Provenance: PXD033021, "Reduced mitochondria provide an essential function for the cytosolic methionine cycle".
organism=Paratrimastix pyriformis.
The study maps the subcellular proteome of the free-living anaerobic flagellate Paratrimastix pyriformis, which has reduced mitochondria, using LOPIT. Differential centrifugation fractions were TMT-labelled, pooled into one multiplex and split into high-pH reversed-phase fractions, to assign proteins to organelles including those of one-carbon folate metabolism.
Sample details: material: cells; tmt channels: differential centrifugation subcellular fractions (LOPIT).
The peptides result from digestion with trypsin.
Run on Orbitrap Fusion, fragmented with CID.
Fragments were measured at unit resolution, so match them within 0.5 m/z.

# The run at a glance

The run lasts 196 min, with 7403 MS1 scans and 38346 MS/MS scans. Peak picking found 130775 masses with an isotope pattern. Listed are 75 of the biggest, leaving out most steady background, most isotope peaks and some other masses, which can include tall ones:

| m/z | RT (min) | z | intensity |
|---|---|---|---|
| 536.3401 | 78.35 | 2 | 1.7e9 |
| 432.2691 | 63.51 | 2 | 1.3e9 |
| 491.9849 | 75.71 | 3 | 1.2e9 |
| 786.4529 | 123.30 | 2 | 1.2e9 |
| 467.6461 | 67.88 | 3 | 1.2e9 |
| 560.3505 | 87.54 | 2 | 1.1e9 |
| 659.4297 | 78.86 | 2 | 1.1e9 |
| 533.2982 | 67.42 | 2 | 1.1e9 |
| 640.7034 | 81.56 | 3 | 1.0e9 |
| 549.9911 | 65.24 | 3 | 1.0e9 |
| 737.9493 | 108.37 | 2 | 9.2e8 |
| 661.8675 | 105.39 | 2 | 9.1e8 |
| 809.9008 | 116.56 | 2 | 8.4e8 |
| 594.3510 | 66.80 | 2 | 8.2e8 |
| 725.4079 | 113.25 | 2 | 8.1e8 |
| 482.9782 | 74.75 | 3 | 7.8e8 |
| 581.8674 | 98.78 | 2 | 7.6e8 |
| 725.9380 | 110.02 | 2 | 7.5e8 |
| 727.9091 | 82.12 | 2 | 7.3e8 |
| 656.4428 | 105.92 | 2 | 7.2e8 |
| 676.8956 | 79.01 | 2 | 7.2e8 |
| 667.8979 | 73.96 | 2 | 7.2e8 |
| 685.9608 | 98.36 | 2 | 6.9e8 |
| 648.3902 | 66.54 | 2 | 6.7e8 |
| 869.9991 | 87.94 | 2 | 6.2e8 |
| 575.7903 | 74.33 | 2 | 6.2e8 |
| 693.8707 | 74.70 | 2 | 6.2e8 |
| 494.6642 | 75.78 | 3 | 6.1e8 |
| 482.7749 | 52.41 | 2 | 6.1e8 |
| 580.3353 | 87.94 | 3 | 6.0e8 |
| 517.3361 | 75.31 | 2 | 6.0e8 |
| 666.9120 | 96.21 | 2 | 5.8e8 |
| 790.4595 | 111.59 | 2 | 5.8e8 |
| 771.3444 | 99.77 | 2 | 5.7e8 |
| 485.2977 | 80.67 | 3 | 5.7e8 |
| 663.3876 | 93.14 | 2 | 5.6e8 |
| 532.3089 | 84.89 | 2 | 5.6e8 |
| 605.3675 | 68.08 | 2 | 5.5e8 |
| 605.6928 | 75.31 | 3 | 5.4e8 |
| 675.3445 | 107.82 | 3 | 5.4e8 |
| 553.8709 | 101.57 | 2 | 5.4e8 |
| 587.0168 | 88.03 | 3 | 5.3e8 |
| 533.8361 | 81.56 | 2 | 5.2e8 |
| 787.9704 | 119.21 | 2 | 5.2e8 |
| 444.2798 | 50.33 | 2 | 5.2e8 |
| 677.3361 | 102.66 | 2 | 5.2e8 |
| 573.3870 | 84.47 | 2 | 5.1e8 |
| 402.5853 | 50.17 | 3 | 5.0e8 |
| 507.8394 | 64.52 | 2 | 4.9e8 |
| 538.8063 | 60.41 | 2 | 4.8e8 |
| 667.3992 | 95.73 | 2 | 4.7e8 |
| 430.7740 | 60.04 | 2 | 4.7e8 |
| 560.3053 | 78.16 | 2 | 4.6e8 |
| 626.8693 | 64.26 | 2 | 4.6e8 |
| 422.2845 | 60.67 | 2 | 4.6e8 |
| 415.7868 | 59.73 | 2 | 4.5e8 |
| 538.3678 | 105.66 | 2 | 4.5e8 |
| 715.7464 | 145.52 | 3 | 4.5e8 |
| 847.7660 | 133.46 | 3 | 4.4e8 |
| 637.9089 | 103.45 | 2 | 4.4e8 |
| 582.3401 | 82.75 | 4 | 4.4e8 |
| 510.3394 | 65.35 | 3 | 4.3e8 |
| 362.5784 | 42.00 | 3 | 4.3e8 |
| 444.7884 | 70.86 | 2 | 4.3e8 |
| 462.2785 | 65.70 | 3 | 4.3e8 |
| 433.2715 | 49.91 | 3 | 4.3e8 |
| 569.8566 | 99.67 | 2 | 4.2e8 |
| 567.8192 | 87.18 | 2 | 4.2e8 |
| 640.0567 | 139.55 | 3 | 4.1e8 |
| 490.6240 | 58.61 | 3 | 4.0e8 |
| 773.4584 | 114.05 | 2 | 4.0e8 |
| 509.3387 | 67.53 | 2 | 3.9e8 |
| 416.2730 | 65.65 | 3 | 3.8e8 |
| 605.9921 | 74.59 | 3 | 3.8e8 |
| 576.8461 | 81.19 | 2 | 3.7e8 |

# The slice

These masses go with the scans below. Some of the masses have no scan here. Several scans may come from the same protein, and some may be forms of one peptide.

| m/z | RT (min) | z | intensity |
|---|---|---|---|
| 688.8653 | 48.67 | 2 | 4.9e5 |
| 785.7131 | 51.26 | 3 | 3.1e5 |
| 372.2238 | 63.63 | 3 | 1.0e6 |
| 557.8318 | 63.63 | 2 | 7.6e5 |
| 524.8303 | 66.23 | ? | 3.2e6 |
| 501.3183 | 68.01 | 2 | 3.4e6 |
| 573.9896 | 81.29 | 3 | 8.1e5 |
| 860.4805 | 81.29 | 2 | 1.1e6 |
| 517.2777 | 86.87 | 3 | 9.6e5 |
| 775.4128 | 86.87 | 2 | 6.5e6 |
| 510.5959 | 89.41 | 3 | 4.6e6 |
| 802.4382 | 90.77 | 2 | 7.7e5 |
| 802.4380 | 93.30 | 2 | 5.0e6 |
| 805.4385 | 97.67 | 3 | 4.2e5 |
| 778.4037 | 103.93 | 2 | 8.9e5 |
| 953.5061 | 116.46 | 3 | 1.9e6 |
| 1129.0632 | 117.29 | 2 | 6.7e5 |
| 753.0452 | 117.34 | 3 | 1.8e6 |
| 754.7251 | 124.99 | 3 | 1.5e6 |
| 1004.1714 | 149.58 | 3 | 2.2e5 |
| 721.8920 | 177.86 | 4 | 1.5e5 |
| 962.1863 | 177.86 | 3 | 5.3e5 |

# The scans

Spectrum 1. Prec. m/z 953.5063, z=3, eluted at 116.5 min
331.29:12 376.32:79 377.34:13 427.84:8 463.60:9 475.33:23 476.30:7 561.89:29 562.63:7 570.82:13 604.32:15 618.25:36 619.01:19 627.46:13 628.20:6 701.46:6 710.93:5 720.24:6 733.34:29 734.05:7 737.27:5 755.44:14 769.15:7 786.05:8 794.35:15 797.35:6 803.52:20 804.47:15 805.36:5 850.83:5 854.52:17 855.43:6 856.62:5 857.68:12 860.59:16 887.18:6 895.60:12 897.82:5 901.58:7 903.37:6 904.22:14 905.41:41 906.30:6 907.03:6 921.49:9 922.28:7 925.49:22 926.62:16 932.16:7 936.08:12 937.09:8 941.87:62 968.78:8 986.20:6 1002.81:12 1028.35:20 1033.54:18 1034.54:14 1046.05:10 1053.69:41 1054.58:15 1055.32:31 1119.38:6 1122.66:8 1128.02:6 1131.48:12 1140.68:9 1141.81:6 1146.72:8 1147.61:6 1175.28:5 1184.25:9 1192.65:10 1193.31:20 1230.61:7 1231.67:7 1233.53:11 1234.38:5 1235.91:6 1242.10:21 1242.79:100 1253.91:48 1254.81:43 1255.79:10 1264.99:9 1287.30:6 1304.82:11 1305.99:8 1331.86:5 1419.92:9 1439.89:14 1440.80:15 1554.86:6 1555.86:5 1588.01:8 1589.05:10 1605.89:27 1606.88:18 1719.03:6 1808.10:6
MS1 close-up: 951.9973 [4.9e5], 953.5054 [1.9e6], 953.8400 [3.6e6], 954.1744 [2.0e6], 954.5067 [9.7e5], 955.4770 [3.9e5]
Assignments: {"376.32": "y1", "475.33": "y2", "604.32": "y3", "733.34": "y4", "905.41": "y6", "1033.54": "y7", "1146.72": "y8", "1304.82": "y10", "1419.92": "y11", "1605.89": "y13", "803.52": "y13(2+)", "1719.03": "y14", "903.37": "y15(2+)", "1002.81": "y17(2+)", "1264.99": "y22(2+)", "331.29": "b1", "755.44": "b5", "854.52": "b6", "925.49": "b7", "1053.69": "b8", "1140.68": "b9", "1253.91": "b10", "627.46": "b10(2+)", "1439.89": "b12", "1554.86": "b13", "1028.35": "b18(2+)", "1128.02": "b20(2+)", "1192.65": "b21(2+)", "1242.10": "b22(2+)", "1230.61": "y9-17", "701.46": "y11-18(2+)", "794.35": "y13-18(2+)", "1122.66": "b9-18", "797.35": "b14-18(2+)", "377.34": "y1 13C", "476.30": "y2 13C", "855.43": "b6 13C", "906.30": "y6 13C", "926.62": "b7 13C", "1034.54": "y7 13C", "1054.58": "b8 13C", "1141.81": "b9 13C", "1147.61": "y8 13C", "1254.81": "b10 13C", "1305.99": "y10 13C", "1440.80": "b12 13C", "1555.86": "b13 13C", "1606.88": "y13 13C"}
Best match: (tmt)-TPPTEVAQSIN(deam)ADGTLQTAEEVK(tmt), probability 70% or (tmt)-TPPTEVAQSINADGTLQ(deam)TAEEVK(tmt), probability 20%
The site of the modification is ambiguous.
From: Integral membrane protein (PAPYR_4667, A0ABQ8ULN5)

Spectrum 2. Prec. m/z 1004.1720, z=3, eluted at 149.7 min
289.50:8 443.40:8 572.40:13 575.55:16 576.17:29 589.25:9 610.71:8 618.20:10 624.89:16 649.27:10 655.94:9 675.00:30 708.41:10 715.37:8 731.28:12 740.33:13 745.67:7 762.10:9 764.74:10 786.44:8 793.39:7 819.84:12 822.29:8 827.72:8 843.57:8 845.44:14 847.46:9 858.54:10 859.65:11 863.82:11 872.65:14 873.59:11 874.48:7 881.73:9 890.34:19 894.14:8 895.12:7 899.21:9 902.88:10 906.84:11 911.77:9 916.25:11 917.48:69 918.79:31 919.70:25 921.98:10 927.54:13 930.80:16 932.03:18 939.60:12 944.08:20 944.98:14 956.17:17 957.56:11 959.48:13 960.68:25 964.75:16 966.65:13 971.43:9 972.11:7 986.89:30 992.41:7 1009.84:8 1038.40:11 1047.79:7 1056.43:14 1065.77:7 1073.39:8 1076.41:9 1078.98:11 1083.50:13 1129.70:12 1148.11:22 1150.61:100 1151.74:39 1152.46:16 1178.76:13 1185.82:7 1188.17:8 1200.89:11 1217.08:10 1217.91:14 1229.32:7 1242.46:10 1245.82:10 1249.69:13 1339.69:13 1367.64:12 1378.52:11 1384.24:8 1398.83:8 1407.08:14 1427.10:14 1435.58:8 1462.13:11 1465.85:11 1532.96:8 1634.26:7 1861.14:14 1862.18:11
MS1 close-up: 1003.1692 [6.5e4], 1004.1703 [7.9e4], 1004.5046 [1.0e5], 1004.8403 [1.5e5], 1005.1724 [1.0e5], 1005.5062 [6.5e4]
Assignments: {"618.20": "y5", "1150.61": "y9", "1249.69": "y10", "1378.52": "y11", "1435.58": "y12", "1047.79": "y18(2+)", "572.40": "b3", "786.44": "b5", "917.48": "b6", "1185.82": "b9", "675.00": "b10(2+)", "881.73": "b14(2+)", "1861.14": "b15", "872.65": "b14-18(2+)", "1188.17": "b19-18(2+)", "443.40": "a2", "1151.74": "y9 13C", "1862.18": "b15 13C"}
Best match: (tmt)-LQTLTMPGNYLNGEVPQC(cam)FITN(deam)NR, probability 15% or (tmt)-LQTLTMPGNYLNGEVPQC(cam)FITNN(deam)R, probability 15% or (tmt)-LQTLTMPGNYLNGEVPQ(deam)C(cam)FITNNR, probability 10% or something unlisted, probability 60%
The site of the modification is ambiguous.
From: Leucine rich repeat domain protein (PAPYR_1055, A0ABQ8V017), if the peptide is right

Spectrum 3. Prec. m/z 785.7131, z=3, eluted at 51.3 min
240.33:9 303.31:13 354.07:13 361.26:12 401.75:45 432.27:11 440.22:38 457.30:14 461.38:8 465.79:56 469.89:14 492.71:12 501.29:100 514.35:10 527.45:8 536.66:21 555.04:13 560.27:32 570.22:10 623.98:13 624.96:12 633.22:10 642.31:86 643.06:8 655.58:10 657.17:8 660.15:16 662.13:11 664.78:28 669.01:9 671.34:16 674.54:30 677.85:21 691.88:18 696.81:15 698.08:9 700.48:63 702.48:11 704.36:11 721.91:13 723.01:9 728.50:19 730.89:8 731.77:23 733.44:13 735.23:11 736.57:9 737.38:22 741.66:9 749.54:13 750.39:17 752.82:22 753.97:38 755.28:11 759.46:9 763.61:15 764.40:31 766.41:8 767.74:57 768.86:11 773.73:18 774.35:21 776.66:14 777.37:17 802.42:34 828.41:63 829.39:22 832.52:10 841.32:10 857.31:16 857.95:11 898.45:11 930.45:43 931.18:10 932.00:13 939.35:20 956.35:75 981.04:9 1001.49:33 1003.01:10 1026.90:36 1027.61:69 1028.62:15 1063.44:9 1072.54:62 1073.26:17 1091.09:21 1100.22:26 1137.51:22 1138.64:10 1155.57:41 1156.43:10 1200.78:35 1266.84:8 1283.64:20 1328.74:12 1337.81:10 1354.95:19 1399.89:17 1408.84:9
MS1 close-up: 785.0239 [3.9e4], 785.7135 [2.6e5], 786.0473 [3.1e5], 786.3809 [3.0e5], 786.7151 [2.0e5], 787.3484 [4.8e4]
Assignments: {"303.31": "y2", "440.22": "y3", "642.31": "y5", "828.41": "y6", "956.35": "y7", "514.35": "y8(2+)", "1155.57": "y9", "1283.64": "y10", "677.85": "y11(2+)", "777.37": "y13(2+)", "841.32": "y14(2+)", "898.45": "y15(2+)", "361.26": "b1", "432.27": "b2", "560.27": "b3", "802.42": "b5", "401.75": "b5(2+)", "930.45": "b6", "465.79": "b6(2+)", "1001.49": "b7", "501.29": "b7(2+)", "1072.54": "b8", "1328.74": "b10", "664.78": "b10(2+)", "700.48": "b11(2+)", "764.40": "b12(2+)", "1026.90": "b16(2+)", "1091.09": "b17(2+)", "657.17": "b4-17", "829.39": "y6 13C", "1156.43": "y9 13C"}
Best match: (tmt)-MAQNQQAAQQAQWSDHQR, probability 99%
From: Uncharacterized protein (PAPYR_2357, A0ABQ8UQ68)

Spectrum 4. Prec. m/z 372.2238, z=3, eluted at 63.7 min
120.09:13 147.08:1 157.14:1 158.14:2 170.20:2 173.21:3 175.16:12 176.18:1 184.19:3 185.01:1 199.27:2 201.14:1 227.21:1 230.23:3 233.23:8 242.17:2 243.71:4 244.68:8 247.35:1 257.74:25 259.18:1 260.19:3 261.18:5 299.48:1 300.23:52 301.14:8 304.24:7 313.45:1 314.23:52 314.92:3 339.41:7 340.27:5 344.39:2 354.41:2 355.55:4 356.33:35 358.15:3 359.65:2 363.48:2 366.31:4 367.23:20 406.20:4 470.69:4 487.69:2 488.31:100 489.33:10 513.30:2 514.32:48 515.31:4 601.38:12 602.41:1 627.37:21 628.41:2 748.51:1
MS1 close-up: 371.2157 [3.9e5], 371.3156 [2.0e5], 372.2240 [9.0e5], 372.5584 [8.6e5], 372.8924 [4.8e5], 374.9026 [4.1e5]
Assignments: {"175.16": "y1", "304.24": "y2", "488.31": "y4", "244.68": "y4(2+)", "601.38": "y5", "367.23": "b1", "184.19": "b1(2+)", "514.32": "b2", "257.74": "b2(2+)", "627.37": "b3", "314.23": "b3(2+)", "406.20": "b5(2+)", "358.15": "y3-17", "120.09": "immonium F", "489.33": "y4 13C", "515.31": "b2 13C", "602.41": "y5 13C", "628.41": "b3 13C"}
Best match: (tmt)-HFLLAER, probability 99%
From: Regulatory-associated protein of mTOR (PAPYR_663, A0ABQ8V0Q0)

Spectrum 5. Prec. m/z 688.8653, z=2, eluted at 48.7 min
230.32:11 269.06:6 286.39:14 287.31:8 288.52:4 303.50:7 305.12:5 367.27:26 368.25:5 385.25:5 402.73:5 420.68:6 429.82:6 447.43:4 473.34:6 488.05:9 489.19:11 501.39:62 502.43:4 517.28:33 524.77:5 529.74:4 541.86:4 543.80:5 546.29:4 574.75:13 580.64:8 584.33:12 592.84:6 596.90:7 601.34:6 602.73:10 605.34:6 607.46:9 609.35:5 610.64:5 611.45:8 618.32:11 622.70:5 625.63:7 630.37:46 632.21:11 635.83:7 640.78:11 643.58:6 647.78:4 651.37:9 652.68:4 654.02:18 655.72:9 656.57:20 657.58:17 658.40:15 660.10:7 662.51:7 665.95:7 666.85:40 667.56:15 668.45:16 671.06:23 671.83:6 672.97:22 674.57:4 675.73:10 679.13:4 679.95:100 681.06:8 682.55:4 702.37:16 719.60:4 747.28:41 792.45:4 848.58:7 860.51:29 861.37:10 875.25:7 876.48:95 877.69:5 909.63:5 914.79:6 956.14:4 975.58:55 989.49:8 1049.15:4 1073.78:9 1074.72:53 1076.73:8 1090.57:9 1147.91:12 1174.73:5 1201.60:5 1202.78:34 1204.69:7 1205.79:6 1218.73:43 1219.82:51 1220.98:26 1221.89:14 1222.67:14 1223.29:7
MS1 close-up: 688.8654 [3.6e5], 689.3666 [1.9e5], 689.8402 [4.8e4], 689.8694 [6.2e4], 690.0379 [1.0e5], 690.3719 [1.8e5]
Assignments: {"501.39": "y4", "630.37": "y5", "860.51": "y7", "989.49": "y8", "1090.57": "y9", "517.28": "b3", "618.32": "b4", "747.28": "b5", "876.48": "b6", "975.58": "b7", "1074.72": "b8", "1202.78": "b9", "385.25": "y3-17", "679.95": "prec-18(2+)", "502.43": "y4 13C", "861.37": "y7 13C"}
Best match: (tmt)-GTETEEVVQR, probability 99%
From: guanylate kinase (PAPYR_2132, A0ABQ8USY2)

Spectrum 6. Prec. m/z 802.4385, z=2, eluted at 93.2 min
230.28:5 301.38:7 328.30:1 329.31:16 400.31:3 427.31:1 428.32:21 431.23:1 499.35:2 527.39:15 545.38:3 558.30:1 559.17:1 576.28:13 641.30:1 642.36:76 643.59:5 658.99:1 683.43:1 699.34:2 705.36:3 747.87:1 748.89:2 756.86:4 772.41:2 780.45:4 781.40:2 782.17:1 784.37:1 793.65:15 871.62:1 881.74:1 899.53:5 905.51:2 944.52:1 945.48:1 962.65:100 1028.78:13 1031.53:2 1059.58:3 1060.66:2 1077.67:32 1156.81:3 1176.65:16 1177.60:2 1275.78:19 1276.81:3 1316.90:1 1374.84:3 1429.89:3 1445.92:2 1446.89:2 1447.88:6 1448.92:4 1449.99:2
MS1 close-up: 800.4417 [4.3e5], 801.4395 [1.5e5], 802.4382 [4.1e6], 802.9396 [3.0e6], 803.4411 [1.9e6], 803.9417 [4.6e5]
Assignments: {"576.28": "y4", "705.36": "y5", "962.65": "y8", "1077.67": "y9", "1176.65": "y10", "1275.78": "y11", "329.31": "b1", "428.32": "b2", "527.39": "b3", "642.36": "b4", "899.53": "b7", "1028.78": "b8", "1156.81": "b9", "1429.89": "b11", "1059.58": "y9-18", "301.38": "a1", "400.31": "a2", "499.35": "a3", "793.65": "prec-18(2+)", "1177.60": "y10 13C", "1276.81": "y11 13C"}
Best match: (tmt)-VVVN(deam)GTVEQC(cam)LR, probability 99%
From: guanylate kinase (PAPYR_2132, A0ABQ8USY2)

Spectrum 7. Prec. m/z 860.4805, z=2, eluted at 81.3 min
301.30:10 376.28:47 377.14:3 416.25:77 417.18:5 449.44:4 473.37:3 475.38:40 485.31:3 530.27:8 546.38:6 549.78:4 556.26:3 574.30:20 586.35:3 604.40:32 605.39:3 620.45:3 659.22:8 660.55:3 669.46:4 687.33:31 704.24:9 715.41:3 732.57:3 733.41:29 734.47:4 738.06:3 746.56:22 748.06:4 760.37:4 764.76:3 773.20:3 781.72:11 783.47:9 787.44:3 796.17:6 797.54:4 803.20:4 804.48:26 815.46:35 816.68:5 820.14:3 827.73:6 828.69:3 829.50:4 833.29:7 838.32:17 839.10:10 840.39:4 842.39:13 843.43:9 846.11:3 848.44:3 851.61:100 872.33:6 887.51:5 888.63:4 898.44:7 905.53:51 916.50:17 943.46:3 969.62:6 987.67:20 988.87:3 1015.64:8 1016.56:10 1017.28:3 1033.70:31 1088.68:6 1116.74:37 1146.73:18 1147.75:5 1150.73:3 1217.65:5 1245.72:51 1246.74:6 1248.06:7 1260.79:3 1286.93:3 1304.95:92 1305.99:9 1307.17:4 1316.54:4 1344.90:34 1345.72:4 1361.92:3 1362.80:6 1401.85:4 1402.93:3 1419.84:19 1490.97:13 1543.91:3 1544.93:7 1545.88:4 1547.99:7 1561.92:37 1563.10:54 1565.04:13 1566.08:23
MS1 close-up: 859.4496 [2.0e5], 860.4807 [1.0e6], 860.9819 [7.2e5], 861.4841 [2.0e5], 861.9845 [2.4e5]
Assignments: {"376.28": "y1", "475.38": "y2", "604.40": "y3", "733.41": "y4", "804.48": "y5", "905.53": "y6", "1033.70": "y7", "1146.73": "y8", "1304.95": "y10", "1419.84": "y11", "301.30": "b1", "416.25": "b2", "473.37": "b3", "574.30": "b4", "687.33": "b5", "815.46": "b6", "916.50": "b7", "987.67": "b8", "1116.74": "b9", "1245.72": "b10", "1344.90": "b11", "586.35": "y3-18", "715.41": "y4-18", "887.51": "y6-18", "1015.64": "y7-18", "1016.56": "y7-17", "1401.85": "y11-18", "556.26": "b4-18", "669.46": "b5-18", "797.54": "b6-18", "898.44": "b7-18", "969.62": "b8-18", "546.38": "a4", "1217.65": "a10", "851.61": "prec-18(2+)", "377.14": "y1 13C", "417.18": "b2 13C", "605.39": "y3 13C", "734.47": "y4 13C", "988.87": "b8 13C", "1147.75": "y8 13C", "1246.74": "b10 13C", "1305.99": "y10 13C", "1345.72": "b11 13C", "1402.93": "y11-18 13C"}
Best match: (tmt)-ADGTLQTAEEVK(tmt), probability 99%
From: Integral membrane protein (PAPYR_4667, A0ABQ8ULN5)

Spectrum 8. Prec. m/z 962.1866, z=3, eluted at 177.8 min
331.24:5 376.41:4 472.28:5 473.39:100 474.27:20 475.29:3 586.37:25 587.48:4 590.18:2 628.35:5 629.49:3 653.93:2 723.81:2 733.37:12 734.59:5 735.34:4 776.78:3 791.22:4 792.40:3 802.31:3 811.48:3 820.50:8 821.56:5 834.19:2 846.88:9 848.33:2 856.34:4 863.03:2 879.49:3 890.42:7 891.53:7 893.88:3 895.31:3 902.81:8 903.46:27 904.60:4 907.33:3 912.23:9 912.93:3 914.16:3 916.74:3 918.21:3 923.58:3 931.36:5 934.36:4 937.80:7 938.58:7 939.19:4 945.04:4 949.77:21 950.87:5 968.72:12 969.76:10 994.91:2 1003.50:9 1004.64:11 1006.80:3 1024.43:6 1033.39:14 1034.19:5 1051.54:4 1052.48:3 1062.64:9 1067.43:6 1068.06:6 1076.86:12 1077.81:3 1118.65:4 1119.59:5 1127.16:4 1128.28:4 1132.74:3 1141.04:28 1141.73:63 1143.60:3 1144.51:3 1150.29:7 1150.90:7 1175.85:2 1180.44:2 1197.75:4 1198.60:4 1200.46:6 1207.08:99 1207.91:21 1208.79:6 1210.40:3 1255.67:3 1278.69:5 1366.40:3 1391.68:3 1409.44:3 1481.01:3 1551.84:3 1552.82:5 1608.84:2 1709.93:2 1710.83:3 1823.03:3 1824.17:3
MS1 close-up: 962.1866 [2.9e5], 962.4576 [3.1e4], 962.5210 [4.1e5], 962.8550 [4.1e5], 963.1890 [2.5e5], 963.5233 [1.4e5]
Assignments: {"473.39": "y2", "586.37": "y3", "733.37": "y4", "820.50": "y5", "949.77": "y6", "1062.64": "y7", "331.24": "b1", "628.35": "b4", "890.42": "b6", "1003.50": "b7", "1118.65": "b8", "1278.69": "b9", "1551.84": "b12", "1608.84": "b13", "1709.93": "b14", "1823.03": "b15", "912.23": "b15(2+)", "968.72": "b16(2+)", "1033.39": "b17(2+)", "1076.86": "b18(2+)", "1207.08": "b20(2+)", "902.81": "b15-18(2+)", "1141.04": "b19-18(2+)", "846.88": "b14-18(2+) or b14-17(2+)", "474.27": "y2 13C", "587.48": "y3 13C", "950.87": "y6 13C", "1710.83": "b14 13C", "1824.17": "b15 13C"}
Best match: (tmt)-TPTVYVLDC(cam)SDAGTLLESFLPK(tmt), probability 99%
From: Regulatory-associated protein of mTOR (PAPYR_663, A0ABQ8V0Q0)

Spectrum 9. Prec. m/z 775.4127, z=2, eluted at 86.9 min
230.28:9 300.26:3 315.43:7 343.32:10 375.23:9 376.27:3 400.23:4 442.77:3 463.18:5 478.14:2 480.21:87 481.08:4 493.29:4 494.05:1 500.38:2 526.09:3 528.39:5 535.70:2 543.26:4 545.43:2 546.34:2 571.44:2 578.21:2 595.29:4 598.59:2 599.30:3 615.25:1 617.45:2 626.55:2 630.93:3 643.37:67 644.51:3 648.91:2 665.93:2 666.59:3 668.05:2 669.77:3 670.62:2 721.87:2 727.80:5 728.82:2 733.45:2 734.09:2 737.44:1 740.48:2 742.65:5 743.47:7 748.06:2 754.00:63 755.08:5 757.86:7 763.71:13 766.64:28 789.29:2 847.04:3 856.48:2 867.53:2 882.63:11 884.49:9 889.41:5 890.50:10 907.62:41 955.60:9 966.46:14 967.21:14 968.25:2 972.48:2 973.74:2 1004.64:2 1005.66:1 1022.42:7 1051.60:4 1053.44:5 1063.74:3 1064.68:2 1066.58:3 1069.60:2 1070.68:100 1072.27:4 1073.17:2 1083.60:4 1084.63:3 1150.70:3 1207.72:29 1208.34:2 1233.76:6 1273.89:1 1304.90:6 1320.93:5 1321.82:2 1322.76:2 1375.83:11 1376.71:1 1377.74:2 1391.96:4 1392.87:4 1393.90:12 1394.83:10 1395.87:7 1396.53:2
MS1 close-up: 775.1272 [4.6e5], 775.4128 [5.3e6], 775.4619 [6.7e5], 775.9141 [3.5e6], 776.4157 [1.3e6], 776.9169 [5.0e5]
Assignments: {"480.21": "y4", "595.29": "y5", "907.62": "y8", "1022.42": "y9", "1150.70": "y10", "1207.72": "y11", "343.32": "b1", "400.23": "b2", "528.39": "b3", "643.37": "b4", "884.49": "b6", "955.60": "b7", "1070.68": "b8", "1233.76": "b9", "1304.90": "b10", "1375.83": "b11", "300.26": "y3-17", "890.50": "y8-17", "867.53": "b6-17", "315.43": "a1", "743.47": "a5", "766.64": "prec-18(2+)", "481.08": "y4 13C", "644.51": "b4 13C", "1376.71": "b11 13C"}
Best match: (tmt)-IGQDQLADYAAR, probability 99%
From: Methionine synthase (PAPYR_5127, A0ABQ8UIL8)

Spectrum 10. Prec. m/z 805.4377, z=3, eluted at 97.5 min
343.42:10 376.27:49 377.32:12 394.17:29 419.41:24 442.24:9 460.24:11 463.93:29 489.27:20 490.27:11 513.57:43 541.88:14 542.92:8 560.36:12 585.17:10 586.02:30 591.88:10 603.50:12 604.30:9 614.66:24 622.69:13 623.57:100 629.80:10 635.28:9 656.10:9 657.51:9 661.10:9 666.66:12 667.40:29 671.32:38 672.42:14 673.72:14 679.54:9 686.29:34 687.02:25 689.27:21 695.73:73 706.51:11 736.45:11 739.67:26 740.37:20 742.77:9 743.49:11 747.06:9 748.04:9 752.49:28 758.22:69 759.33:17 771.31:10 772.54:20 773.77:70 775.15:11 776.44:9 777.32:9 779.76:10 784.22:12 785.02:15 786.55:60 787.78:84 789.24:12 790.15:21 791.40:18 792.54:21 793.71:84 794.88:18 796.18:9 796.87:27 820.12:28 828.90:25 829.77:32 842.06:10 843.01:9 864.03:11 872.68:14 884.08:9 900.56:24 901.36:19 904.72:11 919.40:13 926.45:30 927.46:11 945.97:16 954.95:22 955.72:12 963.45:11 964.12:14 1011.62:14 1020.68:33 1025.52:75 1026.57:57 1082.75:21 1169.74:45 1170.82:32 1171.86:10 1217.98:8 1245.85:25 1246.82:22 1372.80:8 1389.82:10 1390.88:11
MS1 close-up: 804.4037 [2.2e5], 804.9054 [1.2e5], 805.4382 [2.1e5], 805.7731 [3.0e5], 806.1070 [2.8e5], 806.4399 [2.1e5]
Assignments: {"376.27": "y1", "489.27": "y2", "560.36": "y3", "689.27": "y4", "786.55": "y5", "900.56": "y6", "623.57": "y9(2+)", "695.73": "y11(2+)", "828.90": "y14(2+)", "872.68": "y15(2+)", "671.32": "b5", "926.45": "b8", "1025.52": "b9", "541.88": "b10(2+)", "1169.74": "b11", "585.17": "b11(2+)", "963.45": "b18(2+)", "740.37": "b6-18", "758.22": "b14(2+) or b6", "377.32": "y1 13C", "672.42": "b5 13C", "927.46": "b8 13C", "1026.57": "b9 13C", "1170.82": "b11 13C"}
Best match: (tmt)-SPSGLSPAVGSPTM(ox)NPEALK(tmt), probability 99%
From: Uncharacterized protein (PAPYR_2357, A0ABQ8UQ68)

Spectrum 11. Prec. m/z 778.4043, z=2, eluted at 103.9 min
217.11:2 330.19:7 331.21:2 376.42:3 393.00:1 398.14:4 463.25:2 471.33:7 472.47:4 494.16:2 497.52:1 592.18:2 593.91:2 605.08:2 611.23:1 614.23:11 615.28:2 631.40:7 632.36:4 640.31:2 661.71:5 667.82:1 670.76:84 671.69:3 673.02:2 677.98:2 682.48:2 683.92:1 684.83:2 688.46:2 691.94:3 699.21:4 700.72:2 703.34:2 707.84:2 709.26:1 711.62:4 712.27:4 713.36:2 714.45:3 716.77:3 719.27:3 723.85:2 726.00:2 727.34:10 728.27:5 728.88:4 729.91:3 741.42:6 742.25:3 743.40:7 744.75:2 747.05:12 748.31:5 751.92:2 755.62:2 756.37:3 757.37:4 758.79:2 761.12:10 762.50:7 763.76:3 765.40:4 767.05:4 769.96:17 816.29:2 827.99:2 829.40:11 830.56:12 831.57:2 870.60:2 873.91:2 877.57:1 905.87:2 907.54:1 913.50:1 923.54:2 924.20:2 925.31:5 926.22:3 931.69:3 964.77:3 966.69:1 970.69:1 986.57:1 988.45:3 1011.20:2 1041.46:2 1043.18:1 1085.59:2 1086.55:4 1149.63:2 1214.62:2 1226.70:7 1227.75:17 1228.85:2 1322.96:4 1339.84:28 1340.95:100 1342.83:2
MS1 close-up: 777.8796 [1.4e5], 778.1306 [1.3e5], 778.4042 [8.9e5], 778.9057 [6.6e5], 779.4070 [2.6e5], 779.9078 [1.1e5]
Assignments: {"330.19": "y3", "727.34": "y7", "471.33": "b2", "631.40": "b3", "829.40": "b5", "1226.70": "b9", "1339.84": "b10", "614.23": "b3-17", "615.28": "b3-17 13C"}
Best match: (tmt)-LQC(cam)PTPDGQLPT, probability 99%
From: Leucine rich repeat domain protein (PAPYR_1055, A0ABQ8V017)

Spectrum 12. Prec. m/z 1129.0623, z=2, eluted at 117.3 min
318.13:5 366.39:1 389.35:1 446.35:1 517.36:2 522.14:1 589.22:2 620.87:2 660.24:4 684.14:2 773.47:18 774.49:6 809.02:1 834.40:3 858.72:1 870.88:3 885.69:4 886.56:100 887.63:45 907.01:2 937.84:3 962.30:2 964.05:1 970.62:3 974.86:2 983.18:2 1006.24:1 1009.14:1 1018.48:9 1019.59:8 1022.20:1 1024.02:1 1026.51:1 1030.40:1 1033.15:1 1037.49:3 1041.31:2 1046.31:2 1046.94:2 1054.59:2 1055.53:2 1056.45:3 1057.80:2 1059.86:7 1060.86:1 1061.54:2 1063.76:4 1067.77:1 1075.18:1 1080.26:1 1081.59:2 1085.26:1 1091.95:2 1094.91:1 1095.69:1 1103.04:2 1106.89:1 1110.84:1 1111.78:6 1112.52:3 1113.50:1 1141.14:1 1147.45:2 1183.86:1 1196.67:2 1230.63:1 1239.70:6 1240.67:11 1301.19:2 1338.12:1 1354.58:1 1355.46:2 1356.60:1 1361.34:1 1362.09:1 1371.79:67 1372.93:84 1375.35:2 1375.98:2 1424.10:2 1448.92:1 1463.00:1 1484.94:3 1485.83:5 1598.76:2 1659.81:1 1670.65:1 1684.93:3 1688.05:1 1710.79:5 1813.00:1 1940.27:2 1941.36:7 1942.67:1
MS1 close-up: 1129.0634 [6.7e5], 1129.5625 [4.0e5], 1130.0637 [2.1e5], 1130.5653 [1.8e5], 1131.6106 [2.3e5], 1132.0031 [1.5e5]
Assignments: {"318.13": "y3", "834.40": "y8", "1018.48": "y10", "1371.79": "y13", "589.22": "b3", "660.24": "b4", "773.47": "b5", "886.56": "b6", "1111.78": "b8", "1239.70": "b9", "774.49": "b5 13C", "887.63": "b6 13C"}
Best match: (tmt)-ETEALLPQQPSPYQGAPSD, probability 99%
From: Integral membrane protein (PAPYR_4667, A0ABQ8ULN5)

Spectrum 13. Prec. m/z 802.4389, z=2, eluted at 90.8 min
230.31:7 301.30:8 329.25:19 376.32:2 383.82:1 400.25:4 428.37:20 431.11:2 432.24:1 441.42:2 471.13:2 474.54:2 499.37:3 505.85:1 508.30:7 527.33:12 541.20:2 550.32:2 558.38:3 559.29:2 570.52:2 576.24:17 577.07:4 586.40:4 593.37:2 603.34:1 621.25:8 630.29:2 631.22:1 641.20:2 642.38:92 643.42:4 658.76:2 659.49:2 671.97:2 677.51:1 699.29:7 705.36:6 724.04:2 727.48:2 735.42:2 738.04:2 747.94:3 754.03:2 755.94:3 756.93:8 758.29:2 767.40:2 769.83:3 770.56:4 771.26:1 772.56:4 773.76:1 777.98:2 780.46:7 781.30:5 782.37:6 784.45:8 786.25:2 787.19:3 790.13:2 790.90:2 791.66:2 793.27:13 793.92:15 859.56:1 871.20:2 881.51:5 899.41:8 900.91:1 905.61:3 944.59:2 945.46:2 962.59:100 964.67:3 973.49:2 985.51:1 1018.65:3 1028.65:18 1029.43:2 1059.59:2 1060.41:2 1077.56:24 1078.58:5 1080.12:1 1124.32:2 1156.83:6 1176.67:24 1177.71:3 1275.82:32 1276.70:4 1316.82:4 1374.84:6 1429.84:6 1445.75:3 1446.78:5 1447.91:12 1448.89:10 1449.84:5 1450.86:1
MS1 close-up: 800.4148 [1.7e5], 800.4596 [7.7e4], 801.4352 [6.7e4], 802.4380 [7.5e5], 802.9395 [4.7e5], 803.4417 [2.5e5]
The same precursor as scan 6, but 2 min earlier. The peaks in common include that scan's b9, b11, y4, y5, y8, y9, y10 and y11.
Assignments: {"576.24": "y4", "705.36": "y5", "905.61": "y7", "962.59": "y8", "1077.56": "y9", "1176.67": "y10", "1275.82": "y11", "329.25": "b1", "428.37": "b2", "527.33": "b3", "642.38": "b4", "699.29": "b5", "899.41": "b7", "1028.65": "b8", "1156.83": "b9", "1316.82": "b10", "1429.84": "b11", "558.38": "y4-18", "944.59": "y8-18", "1060.41": "y9-17", "782.37": "b6-18", "881.51": "b7-18", "301.30": "a1", "400.25": "a2", "499.37": "a3", "793.27": "prec-18(2+)", "577.07": "y4 13C", "643.42": "b4 13C", "1078.58": "y9 13C", "1177.71": "y10 13C", "1276.70": "y11 13C"}
Best match: (tmt)-VVVN(deam)GTVEQC(cam)LR, probability 99%
From: guanylate kinase (PAPYR_2132, A0ABQ8USY2)

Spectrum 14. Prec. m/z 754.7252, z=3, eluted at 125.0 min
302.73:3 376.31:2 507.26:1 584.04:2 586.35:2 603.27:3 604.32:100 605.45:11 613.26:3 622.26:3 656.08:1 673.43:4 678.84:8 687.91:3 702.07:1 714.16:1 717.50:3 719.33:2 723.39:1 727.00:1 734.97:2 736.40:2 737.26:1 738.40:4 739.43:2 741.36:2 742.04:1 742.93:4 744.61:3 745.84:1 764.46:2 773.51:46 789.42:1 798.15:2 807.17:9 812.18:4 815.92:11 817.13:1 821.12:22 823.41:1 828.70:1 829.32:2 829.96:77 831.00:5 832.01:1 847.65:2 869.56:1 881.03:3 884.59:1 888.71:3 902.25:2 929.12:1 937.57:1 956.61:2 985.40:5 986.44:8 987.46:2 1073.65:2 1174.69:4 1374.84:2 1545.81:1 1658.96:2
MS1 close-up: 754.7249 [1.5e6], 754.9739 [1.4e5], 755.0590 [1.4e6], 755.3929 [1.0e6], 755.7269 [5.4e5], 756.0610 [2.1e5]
Assignments: {"376.31": "y1", "604.32": "y3", "302.73": "y3(2+)", "717.50": "y4", "888.71": "y6", "736.40": "b4", "986.44": "b6", "1073.65": "b7", "1174.69": "b8", "687.91": "b10(2+)", "773.51": "b12(2+)", "829.96": "b13(2+)", "603.27": "b3-18", "622.26": "b9-18(2+)", "678.84": "b10-18(2+)", "821.12": "b13-18(2+)", "605.45": "y3 13C", "737.26": "b4 13C", "987.46": "b6 13C"}
Best match: (tmt)-MM(ox)LDSYSTSLNGIPMK(tmt), probability 50% or (tmt)-M(ox)MLDSYSTSLNGIPMK(tmt), probability 45%
The site of the modification is ambiguous.
From: Integral membrane protein (PAPYR_4667, A0ABQ8ULN5)

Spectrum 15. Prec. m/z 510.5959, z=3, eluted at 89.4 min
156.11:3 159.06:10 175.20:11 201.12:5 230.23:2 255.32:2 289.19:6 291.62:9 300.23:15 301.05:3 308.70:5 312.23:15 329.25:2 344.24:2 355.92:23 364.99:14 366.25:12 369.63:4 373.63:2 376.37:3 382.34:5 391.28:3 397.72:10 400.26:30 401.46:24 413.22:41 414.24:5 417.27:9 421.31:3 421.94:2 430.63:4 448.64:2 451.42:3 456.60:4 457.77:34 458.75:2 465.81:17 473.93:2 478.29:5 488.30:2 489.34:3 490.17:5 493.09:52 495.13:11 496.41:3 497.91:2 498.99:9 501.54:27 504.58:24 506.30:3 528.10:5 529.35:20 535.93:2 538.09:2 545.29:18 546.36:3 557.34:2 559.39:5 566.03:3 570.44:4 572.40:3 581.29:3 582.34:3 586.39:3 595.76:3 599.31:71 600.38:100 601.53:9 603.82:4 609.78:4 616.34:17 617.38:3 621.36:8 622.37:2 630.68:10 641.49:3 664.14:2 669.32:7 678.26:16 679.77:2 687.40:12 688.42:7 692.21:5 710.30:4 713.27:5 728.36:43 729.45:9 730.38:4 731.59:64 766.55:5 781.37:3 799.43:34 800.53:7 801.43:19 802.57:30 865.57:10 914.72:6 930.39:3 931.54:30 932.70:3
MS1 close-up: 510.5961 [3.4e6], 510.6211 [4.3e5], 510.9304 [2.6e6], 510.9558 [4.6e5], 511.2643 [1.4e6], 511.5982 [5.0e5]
Assignments: {"175.20": "y1", "312.23": "y2", "413.22": "y3", "599.31": "y4", "300.23": "y4(2+)", "728.36": "y5", "364.99": "y5(2+)", "799.43": "y6", "930.39": "y7", "465.81": "y7(2+)", "501.54": "y8(2+)", "329.25": "b1", "529.35": "b3", "600.38": "b4", "366.25": "b5(2+)", "802.57": "b6", "931.54": "b7", "678.26": "b10(2+)", "581.29": "y4-18", "355.92": "y5-18(2+)", "382.34": "b2-18", "400.26": "b2 or y6(2+)", "504.58": "prec-18(3+)", "159.06": "immonium W", "414.24": "y3 13C", "729.45": "y5 13C", "800.53": "y6 13C", "932.70": "b7 13C"}
Best match: (tmt)-VAEAMAEWTHR, probability 99%
From: Methionine synthase (PAPYR_5127, A0ABQ8UIL8)

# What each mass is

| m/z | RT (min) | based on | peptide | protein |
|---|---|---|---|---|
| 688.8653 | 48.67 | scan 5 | (tmt)-GTETEEVVQR | guanylate kinase (A0ABQ8USY2) |
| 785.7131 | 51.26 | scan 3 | (tmt)-MAQNQQAAQQAQWSDHQR | Uncharacterized protein (A0ABQ8UQ68) |
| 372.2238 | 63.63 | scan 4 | (tmt)-HFLLAER | Regulatory-associated protein of mTOR (A0ABQ8V0Q0) |
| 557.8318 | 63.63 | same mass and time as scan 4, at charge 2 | (tmt)-HFLLAER | Regulatory-associated protein of mTOR (A0ABQ8V0Q0) |
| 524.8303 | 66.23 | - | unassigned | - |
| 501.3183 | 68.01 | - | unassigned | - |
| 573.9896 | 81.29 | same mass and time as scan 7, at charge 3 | (tmt)-ADGTLQTAEEVK(tmt) | Integral membrane protein (A0ABQ8ULN5) |
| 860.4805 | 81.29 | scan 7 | (tmt)-ADGTLQTAEEVK(tmt) | Integral membrane protein (A0ABQ8ULN5) |
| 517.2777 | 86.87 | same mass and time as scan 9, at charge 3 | (tmt)-IGQDQLADYAAR | Methionine synthase (A0ABQ8UIL8) |
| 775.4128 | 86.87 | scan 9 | (tmt)-IGQDQLADYAAR | Methionine synthase (A0ABQ8UIL8) |
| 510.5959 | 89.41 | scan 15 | (tmt)-VAEAMAEWTHR | Methionine synthase (A0ABQ8UIL8) |
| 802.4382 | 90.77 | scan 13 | (tmt)-VVVN(deam)GTVEQC(cam)LR | guanylate kinase (A0ABQ8USY2) |
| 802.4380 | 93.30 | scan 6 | (tmt)-VVVN(deam)GTVEQC(cam)LR | guanylate kinase (A0ABQ8USY2) |
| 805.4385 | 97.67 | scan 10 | (tmt)-SPSGLSPAVGSPTM(ox)NPEALK(tmt) | Uncharacterized protein (A0ABQ8UQ68) |
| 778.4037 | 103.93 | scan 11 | (tmt)-LQC(cam)PTPDGQLPT | Leucine rich repeat domain protein (A0ABQ8V017) |
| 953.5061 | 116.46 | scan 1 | (tmt)-TPPTEVAQSIN(deam)ADGTLQTAEEVK(tmt) (site uncertain) | Integral membrane protein (A0ABQ8ULN5) |
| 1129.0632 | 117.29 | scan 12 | (tmt)-ETEALLPQQPSPYQGAPSD | Integral membrane protein (A0ABQ8ULN5) |
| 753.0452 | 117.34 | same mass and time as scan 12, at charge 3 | (tmt)-ETEALLPQQPSPYQGAPSD | Integral membrane protein (A0ABQ8ULN5) |
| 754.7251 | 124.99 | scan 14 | (tmt)-MM(ox)LDSYSTSLNGIPMK(tmt) (site uncertain) | Integral membrane protein (A0ABQ8ULN5) |
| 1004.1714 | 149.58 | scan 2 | (tmt)-LQTLTMPGNYLNGEVPQC(cam)FITN(deam)NR (only a guess) | Leucine rich repeat domain protein (A0ABQ8V017), if the peptide is right |
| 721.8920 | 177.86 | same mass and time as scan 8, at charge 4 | (tmt)-TPTVYVLDC(cam)SDAGTLLESFLPK(tmt) | Regulatory-associated protein of mTOR (A0ABQ8V0Q0) |
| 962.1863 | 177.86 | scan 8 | (tmt)-TPTVYVLDC(cam)SDAGTLLESFLPK(tmt) | Regulatory-associated protein of mTOR (A0ABQ8V0Q0) |

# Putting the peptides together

- Scans 1, 7, 12 and 14: 4 peptides of Integral membrane protein (PAPYR_4667, A0ABQ8ULN5). These scans cover residues 6-21, 52-74 and 370-388 of its 391 residues.
- Scans 3 and 10: 2 peptides of Uncharacterized protein (PAPYR_2357, A0ABQ8UQ68). These scans cover residues 193-212 and 287-304 of its 537 residues.
- Scans 4 and 8: 2 peptides of Regulatory-associated protein of mTOR (PAPYR_663, A0ABQ8V0Q0). These scans cover residues 167-188 and 286-292 of its 301 residues.
- Scans 5, 6 and 13: 2 peptides of guanylate kinase (PAPYR_2132, A0ABQ8USY2). These scans cover residues 176-185 and 205-216 of its 229 residues.
- Scans 9 and 15: 2 peptides of Methionine synthase (PAPYR_5127, A0ABQ8UIL8). These scans cover residues 53-63 and 168-179 of its 196 residues.